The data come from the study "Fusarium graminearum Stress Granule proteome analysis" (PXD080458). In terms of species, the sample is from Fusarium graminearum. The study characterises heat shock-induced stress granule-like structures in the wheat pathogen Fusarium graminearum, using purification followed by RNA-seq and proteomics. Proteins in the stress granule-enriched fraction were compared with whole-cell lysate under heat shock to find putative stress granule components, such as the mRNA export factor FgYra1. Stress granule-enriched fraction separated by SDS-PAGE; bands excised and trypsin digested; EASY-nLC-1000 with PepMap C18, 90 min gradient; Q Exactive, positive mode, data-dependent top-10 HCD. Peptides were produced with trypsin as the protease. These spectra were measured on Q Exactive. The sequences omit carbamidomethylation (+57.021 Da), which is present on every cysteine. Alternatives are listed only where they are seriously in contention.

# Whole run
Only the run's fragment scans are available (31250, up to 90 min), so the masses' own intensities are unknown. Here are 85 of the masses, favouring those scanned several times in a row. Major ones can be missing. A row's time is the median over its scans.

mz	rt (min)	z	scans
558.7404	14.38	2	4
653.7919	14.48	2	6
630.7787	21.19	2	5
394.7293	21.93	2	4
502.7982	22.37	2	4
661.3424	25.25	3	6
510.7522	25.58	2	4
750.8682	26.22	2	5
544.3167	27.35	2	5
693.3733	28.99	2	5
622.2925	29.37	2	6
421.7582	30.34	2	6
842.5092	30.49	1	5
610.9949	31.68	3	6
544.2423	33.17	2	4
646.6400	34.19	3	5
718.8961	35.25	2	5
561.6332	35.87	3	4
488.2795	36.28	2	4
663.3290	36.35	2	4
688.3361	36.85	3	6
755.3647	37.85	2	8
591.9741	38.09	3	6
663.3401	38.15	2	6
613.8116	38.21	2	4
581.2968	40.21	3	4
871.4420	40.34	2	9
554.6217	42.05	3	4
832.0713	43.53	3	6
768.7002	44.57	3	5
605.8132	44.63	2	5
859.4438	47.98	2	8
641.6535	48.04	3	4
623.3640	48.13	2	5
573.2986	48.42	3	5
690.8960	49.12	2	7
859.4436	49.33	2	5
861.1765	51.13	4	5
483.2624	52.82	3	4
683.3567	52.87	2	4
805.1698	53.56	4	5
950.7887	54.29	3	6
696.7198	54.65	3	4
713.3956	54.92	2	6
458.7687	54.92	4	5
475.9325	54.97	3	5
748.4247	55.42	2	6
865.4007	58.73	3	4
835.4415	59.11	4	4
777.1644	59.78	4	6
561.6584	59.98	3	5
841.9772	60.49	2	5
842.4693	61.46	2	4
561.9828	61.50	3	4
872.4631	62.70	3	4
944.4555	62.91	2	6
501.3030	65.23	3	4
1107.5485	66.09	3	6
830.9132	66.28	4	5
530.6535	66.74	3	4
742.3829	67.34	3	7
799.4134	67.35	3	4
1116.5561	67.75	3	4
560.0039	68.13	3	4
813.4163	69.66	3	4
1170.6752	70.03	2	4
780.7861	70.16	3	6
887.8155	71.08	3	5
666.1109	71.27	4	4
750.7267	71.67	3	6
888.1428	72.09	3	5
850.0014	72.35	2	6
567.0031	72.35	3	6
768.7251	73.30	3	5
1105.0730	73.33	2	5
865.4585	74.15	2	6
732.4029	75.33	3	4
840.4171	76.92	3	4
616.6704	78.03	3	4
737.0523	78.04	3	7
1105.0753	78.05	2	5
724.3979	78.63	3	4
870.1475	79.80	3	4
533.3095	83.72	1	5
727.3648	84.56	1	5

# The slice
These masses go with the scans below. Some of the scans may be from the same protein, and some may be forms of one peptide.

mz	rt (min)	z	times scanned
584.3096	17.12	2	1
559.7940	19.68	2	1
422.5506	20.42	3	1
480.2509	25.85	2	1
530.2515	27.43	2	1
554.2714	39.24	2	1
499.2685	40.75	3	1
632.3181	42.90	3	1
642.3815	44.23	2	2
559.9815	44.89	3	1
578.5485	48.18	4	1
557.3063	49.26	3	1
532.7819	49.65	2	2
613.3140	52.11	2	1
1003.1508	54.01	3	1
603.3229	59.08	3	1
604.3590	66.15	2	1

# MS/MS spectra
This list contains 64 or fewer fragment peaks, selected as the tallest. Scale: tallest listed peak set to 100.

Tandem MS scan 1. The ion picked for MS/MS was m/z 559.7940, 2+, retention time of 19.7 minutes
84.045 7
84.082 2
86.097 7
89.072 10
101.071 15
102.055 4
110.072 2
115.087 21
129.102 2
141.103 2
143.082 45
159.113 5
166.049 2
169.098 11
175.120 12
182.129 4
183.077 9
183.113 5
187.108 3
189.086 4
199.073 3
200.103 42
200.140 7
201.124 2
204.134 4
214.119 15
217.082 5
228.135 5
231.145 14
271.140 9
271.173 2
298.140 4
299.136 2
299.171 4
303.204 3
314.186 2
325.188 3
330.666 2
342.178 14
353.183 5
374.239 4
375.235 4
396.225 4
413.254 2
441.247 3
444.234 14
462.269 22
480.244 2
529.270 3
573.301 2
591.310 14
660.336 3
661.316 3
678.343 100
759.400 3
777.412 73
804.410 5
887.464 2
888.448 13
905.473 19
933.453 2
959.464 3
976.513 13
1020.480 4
Peak labels: 175.120 is y1 +R | 375.235 is y3 +SI | 462.269 is y4 +S | 591.310 is y5 +E | 678.343 is y6 +S | 777.412 is y7 +V | 905.473 is y8 +Q | 976.513 is y9 +A | 143.082 is b2 +AA | 214.119 is b3 +A | 342.178 is b4 +Q | 441.247 is b5 +V | 573.301 is y5-H2O | 660.336 is y6-H2O | 661.316 is y6-NH3 | 330.666 is y6-H2O++ | 759.400 is y7-H2O | 887.464 is y8-H2O | 888.448 is y8-NH3 | 444.234 is y8-H2O++ | 480.244 is y9-NH3++ | 115.087 is a2 | 314.186 is a4 | 413.254 is a5 | 159.113 is int VS-CO | 169.098 is int VS-H2O | 183.113 is int SI-H2O | 187.108 is int VS | 189.086 is int SE-CO | 199.073 is int SE-H2O | 200.103 is int AQ | 200.140 is int QV-CO | 201.124 is int SI | 217.082 is int SE | 228.135 is int QV | 271.140 is int AAQ | 299.171 is int AQV | 84.045 is Imm-E-H2O | 86.097 is Imm-L/I | 101.071 is Imm-Q | 102.055 is Imm-E
Top candidate: AAAQVSESSIR (99%)
Protein: Uncharacterized protein (MDCFG202_LOCUS434367, A0A2H3G392, Gibberella zeae)

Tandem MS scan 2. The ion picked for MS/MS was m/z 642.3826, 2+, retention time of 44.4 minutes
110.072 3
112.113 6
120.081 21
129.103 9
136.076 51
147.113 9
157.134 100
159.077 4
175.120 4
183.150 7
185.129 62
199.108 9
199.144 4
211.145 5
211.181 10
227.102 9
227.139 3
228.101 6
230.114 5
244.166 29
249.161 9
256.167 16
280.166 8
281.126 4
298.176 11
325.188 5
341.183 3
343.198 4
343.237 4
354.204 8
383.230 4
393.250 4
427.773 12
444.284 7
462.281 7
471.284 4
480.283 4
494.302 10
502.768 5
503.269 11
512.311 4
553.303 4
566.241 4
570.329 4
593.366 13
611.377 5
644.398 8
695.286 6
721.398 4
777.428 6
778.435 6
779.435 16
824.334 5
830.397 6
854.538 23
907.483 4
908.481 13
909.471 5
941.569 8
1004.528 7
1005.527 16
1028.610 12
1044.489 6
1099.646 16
Peak labels: 147.113 is y1 +K | 244.166 is y2 +P | 343.237 is y3 +V | 444.284 is y4 +T | 644.398 is y6 +SI | 854.538 is y8 +PI | 427.773 is y8++ | 941.569 is y9 +S | 471.284 is y9++ | 1028.610 is y10 +S | 1099.646 is y11 +A | 185.129 is b2 +AI | 256.167 is b3 +A | 343.198 is b4 +S | 129.103 is y1-H2O | 227.139 is y2-NH3 | 462.281 is y9-H2O++ | 325.188 is b4-H2O | 157.134 is a2 | 159.077 is int AS | 183.150 is int PI-CO | 211.145 is int PI | 280.166 is int SPI-H2O | 298.176 is int SPI | 512.311 is int PISIT | 611.377 is int PISITV
Top candidate: AIASSPISITVPK (99%)
Protein: Uncharacterized protein (MDCFG202_LOCUS434367, A0A2H3G392, Gibberella zeae)

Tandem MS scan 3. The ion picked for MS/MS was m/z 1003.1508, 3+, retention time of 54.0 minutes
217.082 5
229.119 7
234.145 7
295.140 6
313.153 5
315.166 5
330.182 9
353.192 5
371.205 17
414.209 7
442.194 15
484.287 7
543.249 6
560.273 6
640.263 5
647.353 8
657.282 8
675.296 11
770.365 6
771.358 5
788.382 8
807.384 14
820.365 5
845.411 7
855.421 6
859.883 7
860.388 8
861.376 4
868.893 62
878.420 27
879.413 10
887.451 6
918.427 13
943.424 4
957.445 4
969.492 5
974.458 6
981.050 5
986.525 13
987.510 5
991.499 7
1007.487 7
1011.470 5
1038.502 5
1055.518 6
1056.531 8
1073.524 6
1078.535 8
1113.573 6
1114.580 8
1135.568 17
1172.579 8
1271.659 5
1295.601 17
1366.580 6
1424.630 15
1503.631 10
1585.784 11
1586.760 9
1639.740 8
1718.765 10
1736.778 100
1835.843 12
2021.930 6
Peak labels: 234.145 is y2 +SK | 371.205 is y3 +H | 484.287 is y4 +L | 647.353 is y5 +Y | 807.384 is y6 +C | 878.420 is y7 +A | 991.499 is y8 +I | 1078.535 is y9 +S | 1135.568 is y10 +G | 1295.601 is y11 +C | 1424.630 is y12 +E | 1639.740 is y14 +SQ | 820.365 is y14++ | 1736.778 is y15 +P | 868.893 is y15++ | 1835.843 is y16 +V | 918.427 is y16++ | 2021.930 is y17 +W | 1011.470 is y17++ | 986.525 is b10 | 1271.659 is b12 +WV | 353.192 is y3-H2O | 1718.765 is y15-H2O | 859.883 is y15-H2O++ | 860.388 is y15-NH3++ | 855.421 is b9-H2O | 969.492 is b10-NH3 | 217.082 is int DT | 229.119 is int LD | 295.140 is int PSQ-H2O | 313.153 is int PSQ | 315.166 is int SNL | 442.194 is int PSQE
Top candidate: VVLDTGSSNLWVPSQECGSIACYLHSK (99%)
Protein: Peptidase A1 domain-containing protein (FUG_LOCUS296805, A0A4V6J9D1, Gibberella zeae)

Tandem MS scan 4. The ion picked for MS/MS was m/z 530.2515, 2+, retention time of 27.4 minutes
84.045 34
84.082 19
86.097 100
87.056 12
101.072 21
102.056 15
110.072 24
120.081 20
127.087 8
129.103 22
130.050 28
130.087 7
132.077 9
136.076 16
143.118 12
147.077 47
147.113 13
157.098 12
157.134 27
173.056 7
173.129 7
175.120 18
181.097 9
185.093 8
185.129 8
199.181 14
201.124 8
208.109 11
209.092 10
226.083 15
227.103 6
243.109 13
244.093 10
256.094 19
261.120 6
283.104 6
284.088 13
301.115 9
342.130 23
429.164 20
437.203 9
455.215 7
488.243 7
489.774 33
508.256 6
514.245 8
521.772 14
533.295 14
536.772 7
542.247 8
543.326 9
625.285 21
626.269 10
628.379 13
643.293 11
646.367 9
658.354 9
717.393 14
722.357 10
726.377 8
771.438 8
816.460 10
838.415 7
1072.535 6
Peak labels: 147.077 is y1 +Q | 261.120 is y2 +N | 185.093 is b2 +SP | 429.164 is b4 +ED | 542.247 is b5 +L | 643.293 is b6 +T | 130.050 is y1-NH3 | 243.109 is y2-H2O | 244.093 is y2-NH3 | 301.115 is y3-NH3 | 625.285 is b6-H2O | 157.098 is a2 | 342.130 is int PED | 455.215 is int PEDL | 84.045 is Imm-E-H2O | 86.097 is Imm-L/I | 87.056 is Imm-N | 101.072 is Imm-Q | 102.056 is Imm-E
Top candidate: SPEDLTVGNQ (99%)
Protein: Uncharacterized protein (MDCFG202_LOCUS434367, A0A2H3G392, Gibberella zeae)

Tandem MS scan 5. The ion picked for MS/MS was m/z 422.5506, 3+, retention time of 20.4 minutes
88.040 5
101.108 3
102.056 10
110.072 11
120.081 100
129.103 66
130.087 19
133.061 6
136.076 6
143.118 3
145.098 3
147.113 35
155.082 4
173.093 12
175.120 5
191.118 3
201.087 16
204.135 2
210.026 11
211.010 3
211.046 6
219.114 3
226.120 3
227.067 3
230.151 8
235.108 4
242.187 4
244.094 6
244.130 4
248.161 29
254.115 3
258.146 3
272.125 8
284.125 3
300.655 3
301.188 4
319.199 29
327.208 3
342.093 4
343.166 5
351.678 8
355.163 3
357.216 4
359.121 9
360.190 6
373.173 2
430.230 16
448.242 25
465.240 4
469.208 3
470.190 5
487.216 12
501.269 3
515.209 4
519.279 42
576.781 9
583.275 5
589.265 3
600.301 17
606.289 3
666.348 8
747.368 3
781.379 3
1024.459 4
Peak labels: 147.113 is y1 +K | 248.161 is y2 +T | 319.199 is y3 +A | 448.242 is y4 +E | 519.279 is y5 +A | 666.348 is y6 +F | 781.379 is y7 +D | 1024.459 is y9 +DQ | 576.781 is y10++ +K | 242.187 is b2 +IK | 357.216 is b3 +D | 600.301 is b5 +QD | 300.655 is b5++ | 747.368 is b6 +F | 129.103 is y1-H2O | 130.087 is y1-NH3 | 230.151 is y2-H2O | 301.188 is y3-H2O | 430.230 is y4-H2O | 501.269 is y5-H2O | 583.275 is b5-NH3 | 145.098 is int AT-CO | 155.082 is int AT-H2O | 173.093 is int AT | 191.118 is int FA-CO | 201.087 is int AE | 219.114 is int FA | 244.094 is int DQ | 244.130 is int KD | 254.115 is int AEA-H2O | 272.125 is int AEA | 359.121 is int DQD | 373.173 is int AEAT | 487.216 is int KDQD | 88.040 is Imm-D | 101.108 is Imm-K | 102.056 is Imm-E | 120.081 is Imm-F
Top candidate: IKDQDFAEATK (99%)
Protein: Peptidase A1 domain-containing protein (FUG_LOCUS296805, A0A4V6J9D1, Gibberella zeae)

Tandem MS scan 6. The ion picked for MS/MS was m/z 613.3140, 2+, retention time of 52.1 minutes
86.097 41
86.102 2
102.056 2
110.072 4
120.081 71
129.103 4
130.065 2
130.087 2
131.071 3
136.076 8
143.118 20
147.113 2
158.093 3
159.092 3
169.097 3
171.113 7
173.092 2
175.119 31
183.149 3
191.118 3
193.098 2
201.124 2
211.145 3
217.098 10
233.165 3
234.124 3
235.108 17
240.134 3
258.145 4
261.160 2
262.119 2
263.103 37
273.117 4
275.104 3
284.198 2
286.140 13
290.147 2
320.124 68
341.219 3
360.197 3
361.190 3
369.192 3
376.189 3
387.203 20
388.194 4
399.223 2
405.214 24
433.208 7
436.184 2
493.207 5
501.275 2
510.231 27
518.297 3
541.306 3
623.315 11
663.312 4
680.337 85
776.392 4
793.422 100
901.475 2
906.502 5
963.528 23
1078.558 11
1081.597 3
Peak labels: 175.119 is y1 +R | 290.147 is y2 +D | 510.231 is y4 +GY | 623.315 is y5 +L | 680.337 is y6 +G | 793.422 is y7 +L | 906.502 is y8 +I | 963.528 is y9 +G | 1078.558 is y10 +D | 263.103 is b2 +FD | 320.124 is b3 +G | 433.208 is b4 +I | 158.093 is y1-NH3 | 273.117 is y2-NH3 | 436.184 is y3-NH3 | 493.207 is y4-NH3 | 663.312 is y6-NH3 | 776.392 is y7-NH3 | 235.108 is a2 | 405.214 is a4 | 143.118 is int GI-CO | 171.113 is int GI | 284.198 is int GIL | 286.140 is int DGI | 341.219 is int GILG | 399.223 is int DGIL | 86.097 is Imm-L/I | 120.081 is Imm-F | 136.076 is Imm-Y
Top candidate: FDGILGLGYDR (99%)
Protein: Peptidase A1 domain-containing protein (FUG_LOCUS296805, A0A4V6J9D1, Gibberella zeae)

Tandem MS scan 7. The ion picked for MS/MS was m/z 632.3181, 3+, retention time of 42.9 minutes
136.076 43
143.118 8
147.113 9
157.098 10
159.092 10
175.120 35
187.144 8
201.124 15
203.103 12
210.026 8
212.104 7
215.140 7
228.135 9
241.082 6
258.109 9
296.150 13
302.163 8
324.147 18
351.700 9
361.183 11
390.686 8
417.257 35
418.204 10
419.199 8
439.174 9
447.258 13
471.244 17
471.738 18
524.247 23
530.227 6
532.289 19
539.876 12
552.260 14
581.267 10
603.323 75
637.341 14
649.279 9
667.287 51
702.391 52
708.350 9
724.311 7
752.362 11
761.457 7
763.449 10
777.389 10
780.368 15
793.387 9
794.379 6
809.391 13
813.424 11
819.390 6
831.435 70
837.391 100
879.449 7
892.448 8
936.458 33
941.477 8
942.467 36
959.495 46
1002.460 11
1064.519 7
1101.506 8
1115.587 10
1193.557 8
Peak labels: 175.120 is y1 +R | 417.257 is y3 +NK | 532.289 is y4 +D | 603.323 is y5 +A | 302.163 is y5++ | 702.391 is y6 +V | 351.700 is y6++ | 831.435 is y7 +E | 959.495 is y8 +Q | 1115.587 is y10 +GV | 879.449 is y15++ | 324.147 is b2 +HW | 439.174 is b3 +D | 552.260 is b4 +I | 667.287 is b5 +D | 780.368 is b6 +L | 390.686 is b6++ | 837.391 is b7 +G | 419.199 is b7++ | 936.458 is b8 +V | 1064.519 is b9 +Q | 1193.557 is b10 +E | 813.424 is y7-H2O | 941.477 is y8-H2O | 942.467 is y8-NH3 | 471.244 is y8-H2O++ | 471.738 is y8-NH3++ | 649.279 is b5-H2O | 819.390 is b7-H2O | 524.247 is b9-NH3++ | 296.150 is a2 | 809.391 is a7 | 157.098 is int GV | 228.135 is int VQ | 258.109 is int QE | 530.227 is int WDID | 159.092 is Imm-W
Top candidate: HWDIDLGVQEVADNKR (99%)
Protein: Uncharacterized protein (MDCFG202_LOCUS434367, A0A2H3G392, Gibberella zeae)

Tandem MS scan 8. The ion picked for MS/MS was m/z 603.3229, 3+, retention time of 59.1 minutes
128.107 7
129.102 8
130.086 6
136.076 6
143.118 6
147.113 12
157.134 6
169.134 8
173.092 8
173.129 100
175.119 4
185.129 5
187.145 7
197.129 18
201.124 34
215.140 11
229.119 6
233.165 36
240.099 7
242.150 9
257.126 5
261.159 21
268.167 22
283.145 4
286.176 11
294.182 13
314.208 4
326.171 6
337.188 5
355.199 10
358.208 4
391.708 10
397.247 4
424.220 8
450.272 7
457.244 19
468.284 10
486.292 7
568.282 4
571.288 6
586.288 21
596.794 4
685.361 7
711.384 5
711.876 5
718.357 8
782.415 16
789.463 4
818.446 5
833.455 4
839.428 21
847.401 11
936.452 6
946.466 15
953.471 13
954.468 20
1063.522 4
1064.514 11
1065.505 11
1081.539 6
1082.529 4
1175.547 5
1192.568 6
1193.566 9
Peak labels: 147.113 is y1 +K | 294.182 is y2 +F | 457.244 is y3 +Y | 586.288 is y4 +E | 685.361 is y5 +V | 782.415 is y6 +P | 391.708 is y6++ | 839.428 is y7 +G | 953.471 is y8 +N | 1081.539 is y9 +Q | 201.124 is b2 +SI | 314.208 is b3 +L | 486.292 is b5 +TA | 129.102 is y1-H2O | 130.086 is y1-NH3 | 568.282 is y4-H2O | 936.452 is y8-NH3 | 1063.522 is y9-H2O | 1064.514 is y9-NH3 | 1192.568 is y10-NH3 | 397.247 is b4-H2O | 468.284 is b5-H2O | 173.129 is a2 | 157.134 is int AL-CO | 169.134 is int PV-CO | 173.092 is int TA | 185.129 is int AL | 187.145 is int LT-CO | 197.129 is int PV | 215.140 is int LT | 229.119 is int VE | 242.150 is int LQ | 257.126 is int QQ | 268.167 is int LTA-H2O | 286.176 is int LTA | 326.171 is int PVE | 136.076 is Imm-Y | 1193.566 is y10-NH3 isotope
Top candidate: SILTALQQNGPVEYFK (99%)
Protein: Uncharacterized protein (MDCFG202_LOCUS434367, A0A2H3G392, Gibberella zeae)

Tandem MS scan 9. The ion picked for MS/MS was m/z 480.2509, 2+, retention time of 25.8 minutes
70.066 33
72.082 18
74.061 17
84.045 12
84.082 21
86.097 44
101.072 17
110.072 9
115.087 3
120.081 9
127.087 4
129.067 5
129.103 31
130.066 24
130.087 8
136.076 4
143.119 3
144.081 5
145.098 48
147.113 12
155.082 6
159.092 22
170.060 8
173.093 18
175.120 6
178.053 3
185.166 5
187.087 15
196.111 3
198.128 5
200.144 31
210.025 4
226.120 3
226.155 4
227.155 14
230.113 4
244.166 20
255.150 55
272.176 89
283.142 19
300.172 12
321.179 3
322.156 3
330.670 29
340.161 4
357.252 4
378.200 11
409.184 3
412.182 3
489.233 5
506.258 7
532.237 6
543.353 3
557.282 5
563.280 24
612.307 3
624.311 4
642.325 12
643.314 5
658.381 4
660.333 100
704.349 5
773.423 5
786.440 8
Peak labels: 147.113 is y1 +K | 321.179 is y3 +SS | 378.200 is y4 +G | 506.258 is y5 +Q | 563.280 is y6 +G | 660.333 is y7 +P | 330.670 is y7++ | 773.423 is y8 +L | 300.172 is b2 +WL | 129.103 is y1-H2O | 130.087 is y1-NH3 | 489.233 is y5-NH3 | 642.325 is y7-H2O | 322.156 is y7-NH3++ | 272.176 is a2 | 127.087 is int PG-CO | 155.082 is int PG | 283.142 is int PGQ | 340.161 is int PGQG | 70.066 is Imm-P | 84.045 is Imm-Q-NH3 | 84.082 is Imm-K-NH3 | 86.097 is Imm-L/I | 101.072 is Imm-Q | 159.092 is Imm-W
Top candidate: WLPGQGSSK (99%)
Protein: Uncharacterized protein (MDCFG202_LOCUS434367, A0A2H3G392, Gibberella zeae)
Apparently also in the isolation window: TAGADSVLPK (2+, m/z 479.76): 173.093 is b2 | 230.113 is b3 | 244.166 is y2 | 357.252 is y3 | 543.353 is y5 | 658.381 is y6 | 786.440 is y8

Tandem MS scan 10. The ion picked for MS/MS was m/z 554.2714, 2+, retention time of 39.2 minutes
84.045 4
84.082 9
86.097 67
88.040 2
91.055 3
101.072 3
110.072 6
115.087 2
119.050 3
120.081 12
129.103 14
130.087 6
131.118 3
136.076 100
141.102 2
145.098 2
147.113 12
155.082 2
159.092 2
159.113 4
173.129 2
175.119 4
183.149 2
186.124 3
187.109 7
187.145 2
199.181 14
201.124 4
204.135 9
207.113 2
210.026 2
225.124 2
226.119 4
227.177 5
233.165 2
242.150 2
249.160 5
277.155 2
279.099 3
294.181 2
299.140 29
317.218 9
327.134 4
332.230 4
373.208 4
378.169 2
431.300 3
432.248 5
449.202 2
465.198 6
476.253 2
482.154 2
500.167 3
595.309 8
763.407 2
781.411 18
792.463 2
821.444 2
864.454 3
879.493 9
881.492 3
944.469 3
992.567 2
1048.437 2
Peak labels: 147.113 is y1 +K | 204.135 is y2 +G | 317.218 is y3 +L | 432.248 is y4 +D | 595.309 is y5 +Y | 781.411 is y7 +SV | 944.469 is y8 +Y | 327.134 is b2 +YY | 129.103 is y1-H2O | 130.087 is y1-NH3 | 186.124 is y2-H2O | 187.109 is y2-NH3 | 763.407 is y7-H2O | 299.140 is a2 | 279.099 is int YD | 378.169 is int VYD | 449.202 is int YDLG | 465.198 is int SVYD | 84.082 is Imm-K-NH3 | 86.097 is Imm-L/I | 88.040 is Imm-D | 136.076 is Imm-Y
Top candidate: YYSVYDLGK (99%)
Protein: Peptidase A1 domain-containing protein (FUG_LOCUS296805, A0A4V6J9D1, Gibberella zeae)

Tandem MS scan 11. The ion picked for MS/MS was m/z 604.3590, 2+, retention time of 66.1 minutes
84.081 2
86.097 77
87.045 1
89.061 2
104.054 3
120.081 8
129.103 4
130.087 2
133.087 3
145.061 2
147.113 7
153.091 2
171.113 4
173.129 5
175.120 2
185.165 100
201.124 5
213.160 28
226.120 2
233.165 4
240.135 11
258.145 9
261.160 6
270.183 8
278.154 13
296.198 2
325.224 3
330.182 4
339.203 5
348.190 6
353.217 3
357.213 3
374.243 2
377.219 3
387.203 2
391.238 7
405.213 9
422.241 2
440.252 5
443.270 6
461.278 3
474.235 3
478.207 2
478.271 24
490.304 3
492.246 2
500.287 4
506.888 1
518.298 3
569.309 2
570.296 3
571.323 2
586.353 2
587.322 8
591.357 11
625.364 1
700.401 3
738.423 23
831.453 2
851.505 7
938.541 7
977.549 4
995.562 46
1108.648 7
Peak labels: 147.113 is y1 +K | 278.154 is y2 +M | 391.238 is y3 +L | 478.271 is y4 +S | 591.357 is y5 +I | 738.423 is y6 +F | 851.505 is y7 +I | 938.541 is y8 +S | 995.562 is y9 +G | 1108.648 is y10 +L | 213.160 is b2 +VL | 270.183 is b3 +G | 357.213 is b4 +S | 129.103 is y1-H2O | 130.087 is y1-NH3 | 977.549 is y9-H2O | 339.203 is b4-H2O | 185.165 is a2 | 145.061 is int GS | 171.113 is int LG | 173.129 is int SI-CO | 201.124 is int SI | 233.165 is int IF-CO | 240.135 is int LGS-H2O | 258.145 is int LGS | 261.160 is int IF | 330.182 is int SIF-H2O | 348.190 is int SIF | 374.243 is int IFI | 405.213 is int GSIF | 461.278 is int SIFI | 84.081 is Imm-K-NH3 | 86.097 is Imm-L/I | 104.054 is Imm-M | 120.081 is Imm-F
Top candidate: VLGSIFISLMK (99%)
Protein: Uncharacterized protein (MDCFG202_LOCUS434367, A0A2H3G392, Gibberella zeae)

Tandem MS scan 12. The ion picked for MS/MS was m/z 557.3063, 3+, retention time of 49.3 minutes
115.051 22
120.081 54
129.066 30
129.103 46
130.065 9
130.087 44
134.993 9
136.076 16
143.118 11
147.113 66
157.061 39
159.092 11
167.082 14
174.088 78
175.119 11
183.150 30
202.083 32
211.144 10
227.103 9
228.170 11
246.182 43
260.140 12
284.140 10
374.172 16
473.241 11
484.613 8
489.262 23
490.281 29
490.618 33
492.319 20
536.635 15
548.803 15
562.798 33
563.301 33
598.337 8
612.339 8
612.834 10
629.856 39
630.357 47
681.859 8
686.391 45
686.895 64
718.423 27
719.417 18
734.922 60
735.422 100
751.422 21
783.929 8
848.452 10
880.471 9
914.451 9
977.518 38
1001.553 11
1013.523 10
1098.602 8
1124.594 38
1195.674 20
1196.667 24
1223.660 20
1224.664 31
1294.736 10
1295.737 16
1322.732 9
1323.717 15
Peak labels: 147.113 is y1 +K | 246.182 is y2 +V | 492.319 is y4 +FV | 1001.553 is y8 | 629.856 is y10++ +TR | 686.391 is y11++ +L | 734.922 is y12++ +P | 490.281 is y12+++ | 202.083 is b2 +NS | 129.103 is y1-H2O | 130.087 is y1-NH3 | 228.170 is y2-H2O | 174.088 is a2 | 374.172 is int PEF | 473.241 is int PEFV | 120.081 is Imm-F | 159.092 is Imm-W | 490.618 is y12+++ isotope | 630.357 is y10++ isotope | 686.895 is y11++ isotope | 735.422 is y12++ isotope
Top candidate: NSPLTRPWPEFVVK (99%)
Protein: Uncharacterized protein (MDCFG202_LOCUS434367, A0A2H3G392, Gibberella zeae)

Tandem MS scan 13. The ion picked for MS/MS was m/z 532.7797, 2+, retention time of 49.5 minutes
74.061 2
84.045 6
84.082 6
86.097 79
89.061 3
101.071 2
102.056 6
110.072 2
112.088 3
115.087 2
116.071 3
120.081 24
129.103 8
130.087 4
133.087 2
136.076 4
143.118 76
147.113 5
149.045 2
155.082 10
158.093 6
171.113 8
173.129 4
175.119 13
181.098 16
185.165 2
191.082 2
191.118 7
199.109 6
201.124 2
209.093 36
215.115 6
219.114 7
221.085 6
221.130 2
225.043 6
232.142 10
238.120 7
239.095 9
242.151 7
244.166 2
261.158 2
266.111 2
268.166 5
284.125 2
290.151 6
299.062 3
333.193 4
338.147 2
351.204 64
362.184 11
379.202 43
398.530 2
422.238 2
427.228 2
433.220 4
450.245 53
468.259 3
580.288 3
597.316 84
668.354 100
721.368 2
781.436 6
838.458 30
Peak labels: 175.119 is y1 +R | 232.142 is y2 +G | 450.245 is y4 +AF | 597.316 is y5 +F | 668.354 is y6 +A | 781.436 is y7 +L | 838.458 is y8 +G | 468.259 is y9++ +P | 284.125 is b3 +EPG | 158.093 is y1-NH3 | 215.115 is y2-NH3 | 362.184 is y3-NH3 | 433.220 is y4-NH3 | 580.288 is y5-NH3 | 209.093 is b2-H2O | 266.111 is b3-H2O | 102.056 is a1 | 199.109 is a2 | 143.118 is int GL-CO | 155.082 is int PG | 171.113 is int GL | 191.118 is int AF-CO | 219.114 is int AF | 242.151 is int GLA | 268.166 is int PGL | 290.151 is int AFA | 84.045 is Imm-E-H2O | 86.097 is Imm-L/I | 112.088 is Imm-R-NH3 | 120.081 is Imm-F
Top candidate: EPGLAFAFGR (99%)
Protein: Peptidase A1 domain-containing protein (FUG_LOCUS296805, A0A4V6J9D1, Gibberella zeae)

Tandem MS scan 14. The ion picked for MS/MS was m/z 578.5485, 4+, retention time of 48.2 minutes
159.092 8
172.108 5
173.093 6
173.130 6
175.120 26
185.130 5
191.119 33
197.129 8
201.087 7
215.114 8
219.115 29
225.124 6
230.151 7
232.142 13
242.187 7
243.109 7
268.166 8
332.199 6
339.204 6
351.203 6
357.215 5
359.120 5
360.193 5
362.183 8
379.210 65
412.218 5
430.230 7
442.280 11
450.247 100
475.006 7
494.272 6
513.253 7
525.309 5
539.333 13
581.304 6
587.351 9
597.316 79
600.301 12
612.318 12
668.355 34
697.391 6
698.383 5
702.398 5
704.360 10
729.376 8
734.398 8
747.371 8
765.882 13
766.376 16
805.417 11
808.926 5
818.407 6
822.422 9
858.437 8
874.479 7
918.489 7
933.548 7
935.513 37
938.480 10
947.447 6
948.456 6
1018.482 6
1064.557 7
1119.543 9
Relative to scan 5, this peptide measures about 1045.53 Da heavier. Shared peaks include that scan's b2, b3, b5 and b6.
Peak labels: 175.120 is y1 +R | 232.142 is y2 +G | 379.210 is y3 +F | 450.247 is y4 +A | 597.316 is y5 +F | 668.355 is y6 +A | 935.513 is y9 +PGL | 1064.557 is y10 +E | 242.187 is b2 +IK | 357.215 is b3 +D | 600.301 is b5 +QD | 747.371 is b6 +F | 818.407 is b7 +A | 947.447 is b8 +E | 1018.482 is b9 +A | 1119.543 is b10 +T | 765.882 is b14++ | 822.422 is b15++ +L | 215.114 is y2-NH3 | 362.183 is y3-NH3 | 918.489 is y9-NH3 | 339.204 is b3-H2O | 173.093 is int AT | 185.130 is int LA | 191.119 is int FA-CO | 201.087 is int AE | 219.115 is int FA | 230.151 is int TK | 268.166 is int PGL | 332.199 is int LAF | 359.120 is int DQD | 412.218 is int KEPG | 430.230 is int EATK | 766.376 is b14++ isotope | 948.456 is b8 isotope
Top candidate: IKDQDFAEATKEPGLAFAFGR (99%)
Protein: Peptidase A1 domain-containing protein (FUG_LOCUS296805, A0A4V6J9D1, Gibberella zeae)

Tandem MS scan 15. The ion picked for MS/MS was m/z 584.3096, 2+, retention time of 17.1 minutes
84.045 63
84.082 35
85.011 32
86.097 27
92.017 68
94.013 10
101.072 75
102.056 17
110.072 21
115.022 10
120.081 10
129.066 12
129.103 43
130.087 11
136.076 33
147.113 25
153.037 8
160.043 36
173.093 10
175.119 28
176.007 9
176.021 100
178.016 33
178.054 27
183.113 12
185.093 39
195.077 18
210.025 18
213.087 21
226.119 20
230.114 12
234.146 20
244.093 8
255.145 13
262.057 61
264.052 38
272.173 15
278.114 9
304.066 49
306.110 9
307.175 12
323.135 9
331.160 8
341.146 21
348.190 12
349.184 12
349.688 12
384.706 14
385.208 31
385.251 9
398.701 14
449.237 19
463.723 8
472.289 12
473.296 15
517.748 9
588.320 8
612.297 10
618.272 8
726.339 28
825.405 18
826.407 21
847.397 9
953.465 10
Peak labels: -
Top candidate: unidentified

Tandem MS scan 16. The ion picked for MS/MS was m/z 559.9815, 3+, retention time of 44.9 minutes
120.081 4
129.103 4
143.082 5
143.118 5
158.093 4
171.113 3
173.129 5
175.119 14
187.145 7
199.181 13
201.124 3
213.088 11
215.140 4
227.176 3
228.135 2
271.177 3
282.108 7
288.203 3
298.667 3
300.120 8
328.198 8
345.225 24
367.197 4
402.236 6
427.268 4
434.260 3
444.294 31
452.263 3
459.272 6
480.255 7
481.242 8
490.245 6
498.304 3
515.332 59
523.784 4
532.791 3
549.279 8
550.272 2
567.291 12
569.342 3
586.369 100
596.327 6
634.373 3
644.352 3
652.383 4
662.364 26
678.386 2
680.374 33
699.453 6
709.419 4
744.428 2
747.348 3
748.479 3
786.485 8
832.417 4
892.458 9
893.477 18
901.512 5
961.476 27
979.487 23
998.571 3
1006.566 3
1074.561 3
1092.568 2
Peak labels: 175.119 is y1 +R | 288.203 is y2 +L | 345.225 is y3 +G | 444.294 is y4 +V | 515.332 is y5 +A | 586.369 is y6 +A | 699.453 is y7 +I | 786.485 is y8 +S | 901.512 is y9 +D | 998.571 is y10 +P | 215.140 is b2 +TL | 480.255 is b4 +QH | 567.291 is b5 +S | 680.374 is b6 +L | 892.458 is b8 +PD | 979.487 is b9 +S | 490.245 is b9++ | 1092.568 is b10 +I | 158.093 is y1-NH3 | 271.177 is y2-NH3 | 328.198 is y3-NH3 | 427.268 is y4-NH3 | 498.304 is y5-NH3 | 569.342 is y6-NH3 | 549.279 is b5-H2O | 662.364 is b6-H2O | 961.476 is b9-H2O | 481.242 is b9-H2O++ | 1074.561 is b10-H2O | 187.145 is a2 | 452.263 is a4 | 652.383 is a6 | 143.082 is int AA | 143.118 is int AV-CO | 171.113 is int AV | 173.129 is int SL-CO | 201.124 is int SL | 213.088 is int PD | 228.135 is int AVG | 282.108 is int PDS-H2O | 300.120 is int PDS
Top candidate: TLQHSLPDSIAAVGLR (99%)
Protein: Uncharacterized protein (MDCFG202_LOCUS434367, A0A2H3G392, Gibberella zeae)

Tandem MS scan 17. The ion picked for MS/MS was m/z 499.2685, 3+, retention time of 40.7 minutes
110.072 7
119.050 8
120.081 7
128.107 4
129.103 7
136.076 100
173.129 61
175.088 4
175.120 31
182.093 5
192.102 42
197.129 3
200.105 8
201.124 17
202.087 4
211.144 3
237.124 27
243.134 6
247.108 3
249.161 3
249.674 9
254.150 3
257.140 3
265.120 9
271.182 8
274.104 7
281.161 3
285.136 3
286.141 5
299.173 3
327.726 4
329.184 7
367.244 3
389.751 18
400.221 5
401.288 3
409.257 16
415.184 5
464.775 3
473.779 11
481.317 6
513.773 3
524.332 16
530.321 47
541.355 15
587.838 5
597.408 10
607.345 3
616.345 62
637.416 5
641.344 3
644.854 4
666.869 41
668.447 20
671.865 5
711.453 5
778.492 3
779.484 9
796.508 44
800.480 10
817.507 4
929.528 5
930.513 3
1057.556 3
Peak labels: 175.120 is y1 +R | 541.355 is y4 +PLR | 271.182 is y4++ | 327.726 is y5++ +I | 817.507 is y6 +Y | 409.257 is y6++ | 473.779 is y7++ +E | 530.321 is y8++ +L | 587.838 is y9++ +D | 616.345 is y10++ +G | 666.869 is y11++ +T | 265.120 is b2 +YT | 524.332 is y4-NH3 | 637.416 is y5-NH3 | 800.480 is y6-NH3 | 929.528 is y7-NH3 | 464.775 is y7-H2O++ | 607.345 is y10-H2O++ | 247.108 is b2-H2O | 237.124 is a2 | 211.144 is int IP | 243.134 is int LE | 274.104 is int TGD | 286.141 is int GDL | 367.244 is int PLR | 415.184 is int GDLE | 136.076 is Imm-Y
Top candidate: YTGDLEYIPLRR (99%)
Protein: Peptidase A1 domain-containing protein (FUG_LOCUS296805, A0A4V6J9D1, Gibberella zeae)
Apparently also in the isolation window: TVQAVPLLR (2+, m/z 498.81): 201.124 is b2 | 329.184 is b3 | 400.221 is b4 | 401.288 is y3 | 597.408 is y5 | 668.447 is y6 | 796.508 is y7

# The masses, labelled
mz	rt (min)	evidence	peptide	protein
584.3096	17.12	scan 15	unknown	-
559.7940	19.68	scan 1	AAAQVSESSIR	Uncharacterized protein (A0A2H3G392)
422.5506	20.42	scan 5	IKDQDFAEATK	Peptidase A1 domain-containing protein (A0A4V6J9D1)
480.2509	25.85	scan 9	WLPGQGSSK	Uncharacterized protein (A0A2H3G392)
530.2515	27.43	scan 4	SPEDLTVGNQ	Uncharacterized protein (A0A2H3G392)
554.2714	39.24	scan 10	YYSVYDLGK	Peptidase A1 domain-containing protein (A0A4V6J9D1)
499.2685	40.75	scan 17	YTGDLEYIPLRR	Peptidase A1 domain-containing protein (A0A4V6J9D1)
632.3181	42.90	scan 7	HWDIDLGVQEVADNKR	Uncharacterized protein (A0A2H3G392)
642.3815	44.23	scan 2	AIASSPISITVPK	Uncharacterized protein (A0A2H3G392)
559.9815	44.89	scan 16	TLQHSLPDSIAAVGLR	Uncharacterized protein (A0A2H3G392)
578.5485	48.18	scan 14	IKDQDFAEATKEPGLAFAFGR	Peptidase A1 domain-containing protein (A0A4V6J9D1)
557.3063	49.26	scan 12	NSPLTRPWPEFVVK	Uncharacterized protein (A0A2H3G392)
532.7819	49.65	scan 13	EPGLAFAFGR	Peptidase A1 domain-containing protein (A0A4V6J9D1)
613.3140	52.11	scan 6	FDGILGLGYDR	Peptidase A1 domain-containing protein (A0A4V6J9D1)
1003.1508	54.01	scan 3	VVLDTGSSNLWVPSQECGSIACYLHSK	Peptidase A1 domain-containing protein (A0A4V6J9D1)
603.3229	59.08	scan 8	SILTALQQNGPVEYFK	Uncharacterized protein (A0A2H3G392)
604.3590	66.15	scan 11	VLGSIFISLMK	Uncharacterized protein (A0A2H3G392)

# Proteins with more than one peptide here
- Scans 1, 2, 4, 7, 8, 9, 11, 12 and 16: 9 peptides of Uncharacterized protein (MDCFG202_LOCUS434367, A0A2H3G392, Gibberella zeae). These scans cover residues 14-24, 56-91, 99-111, 160-173, 181-212 and 320-329 of its 329 residues.
- Scans 3, 5, 6, 10, 13, 14 and 17: 7 peptides of Peptidase A1 domain-containing protein (FUG_LOCUS296805, A0A4V6J9D1, Gibberella zeae). These scans cover residues 101-127, 168-199, 246-257 and 379-387 of its 396 residues.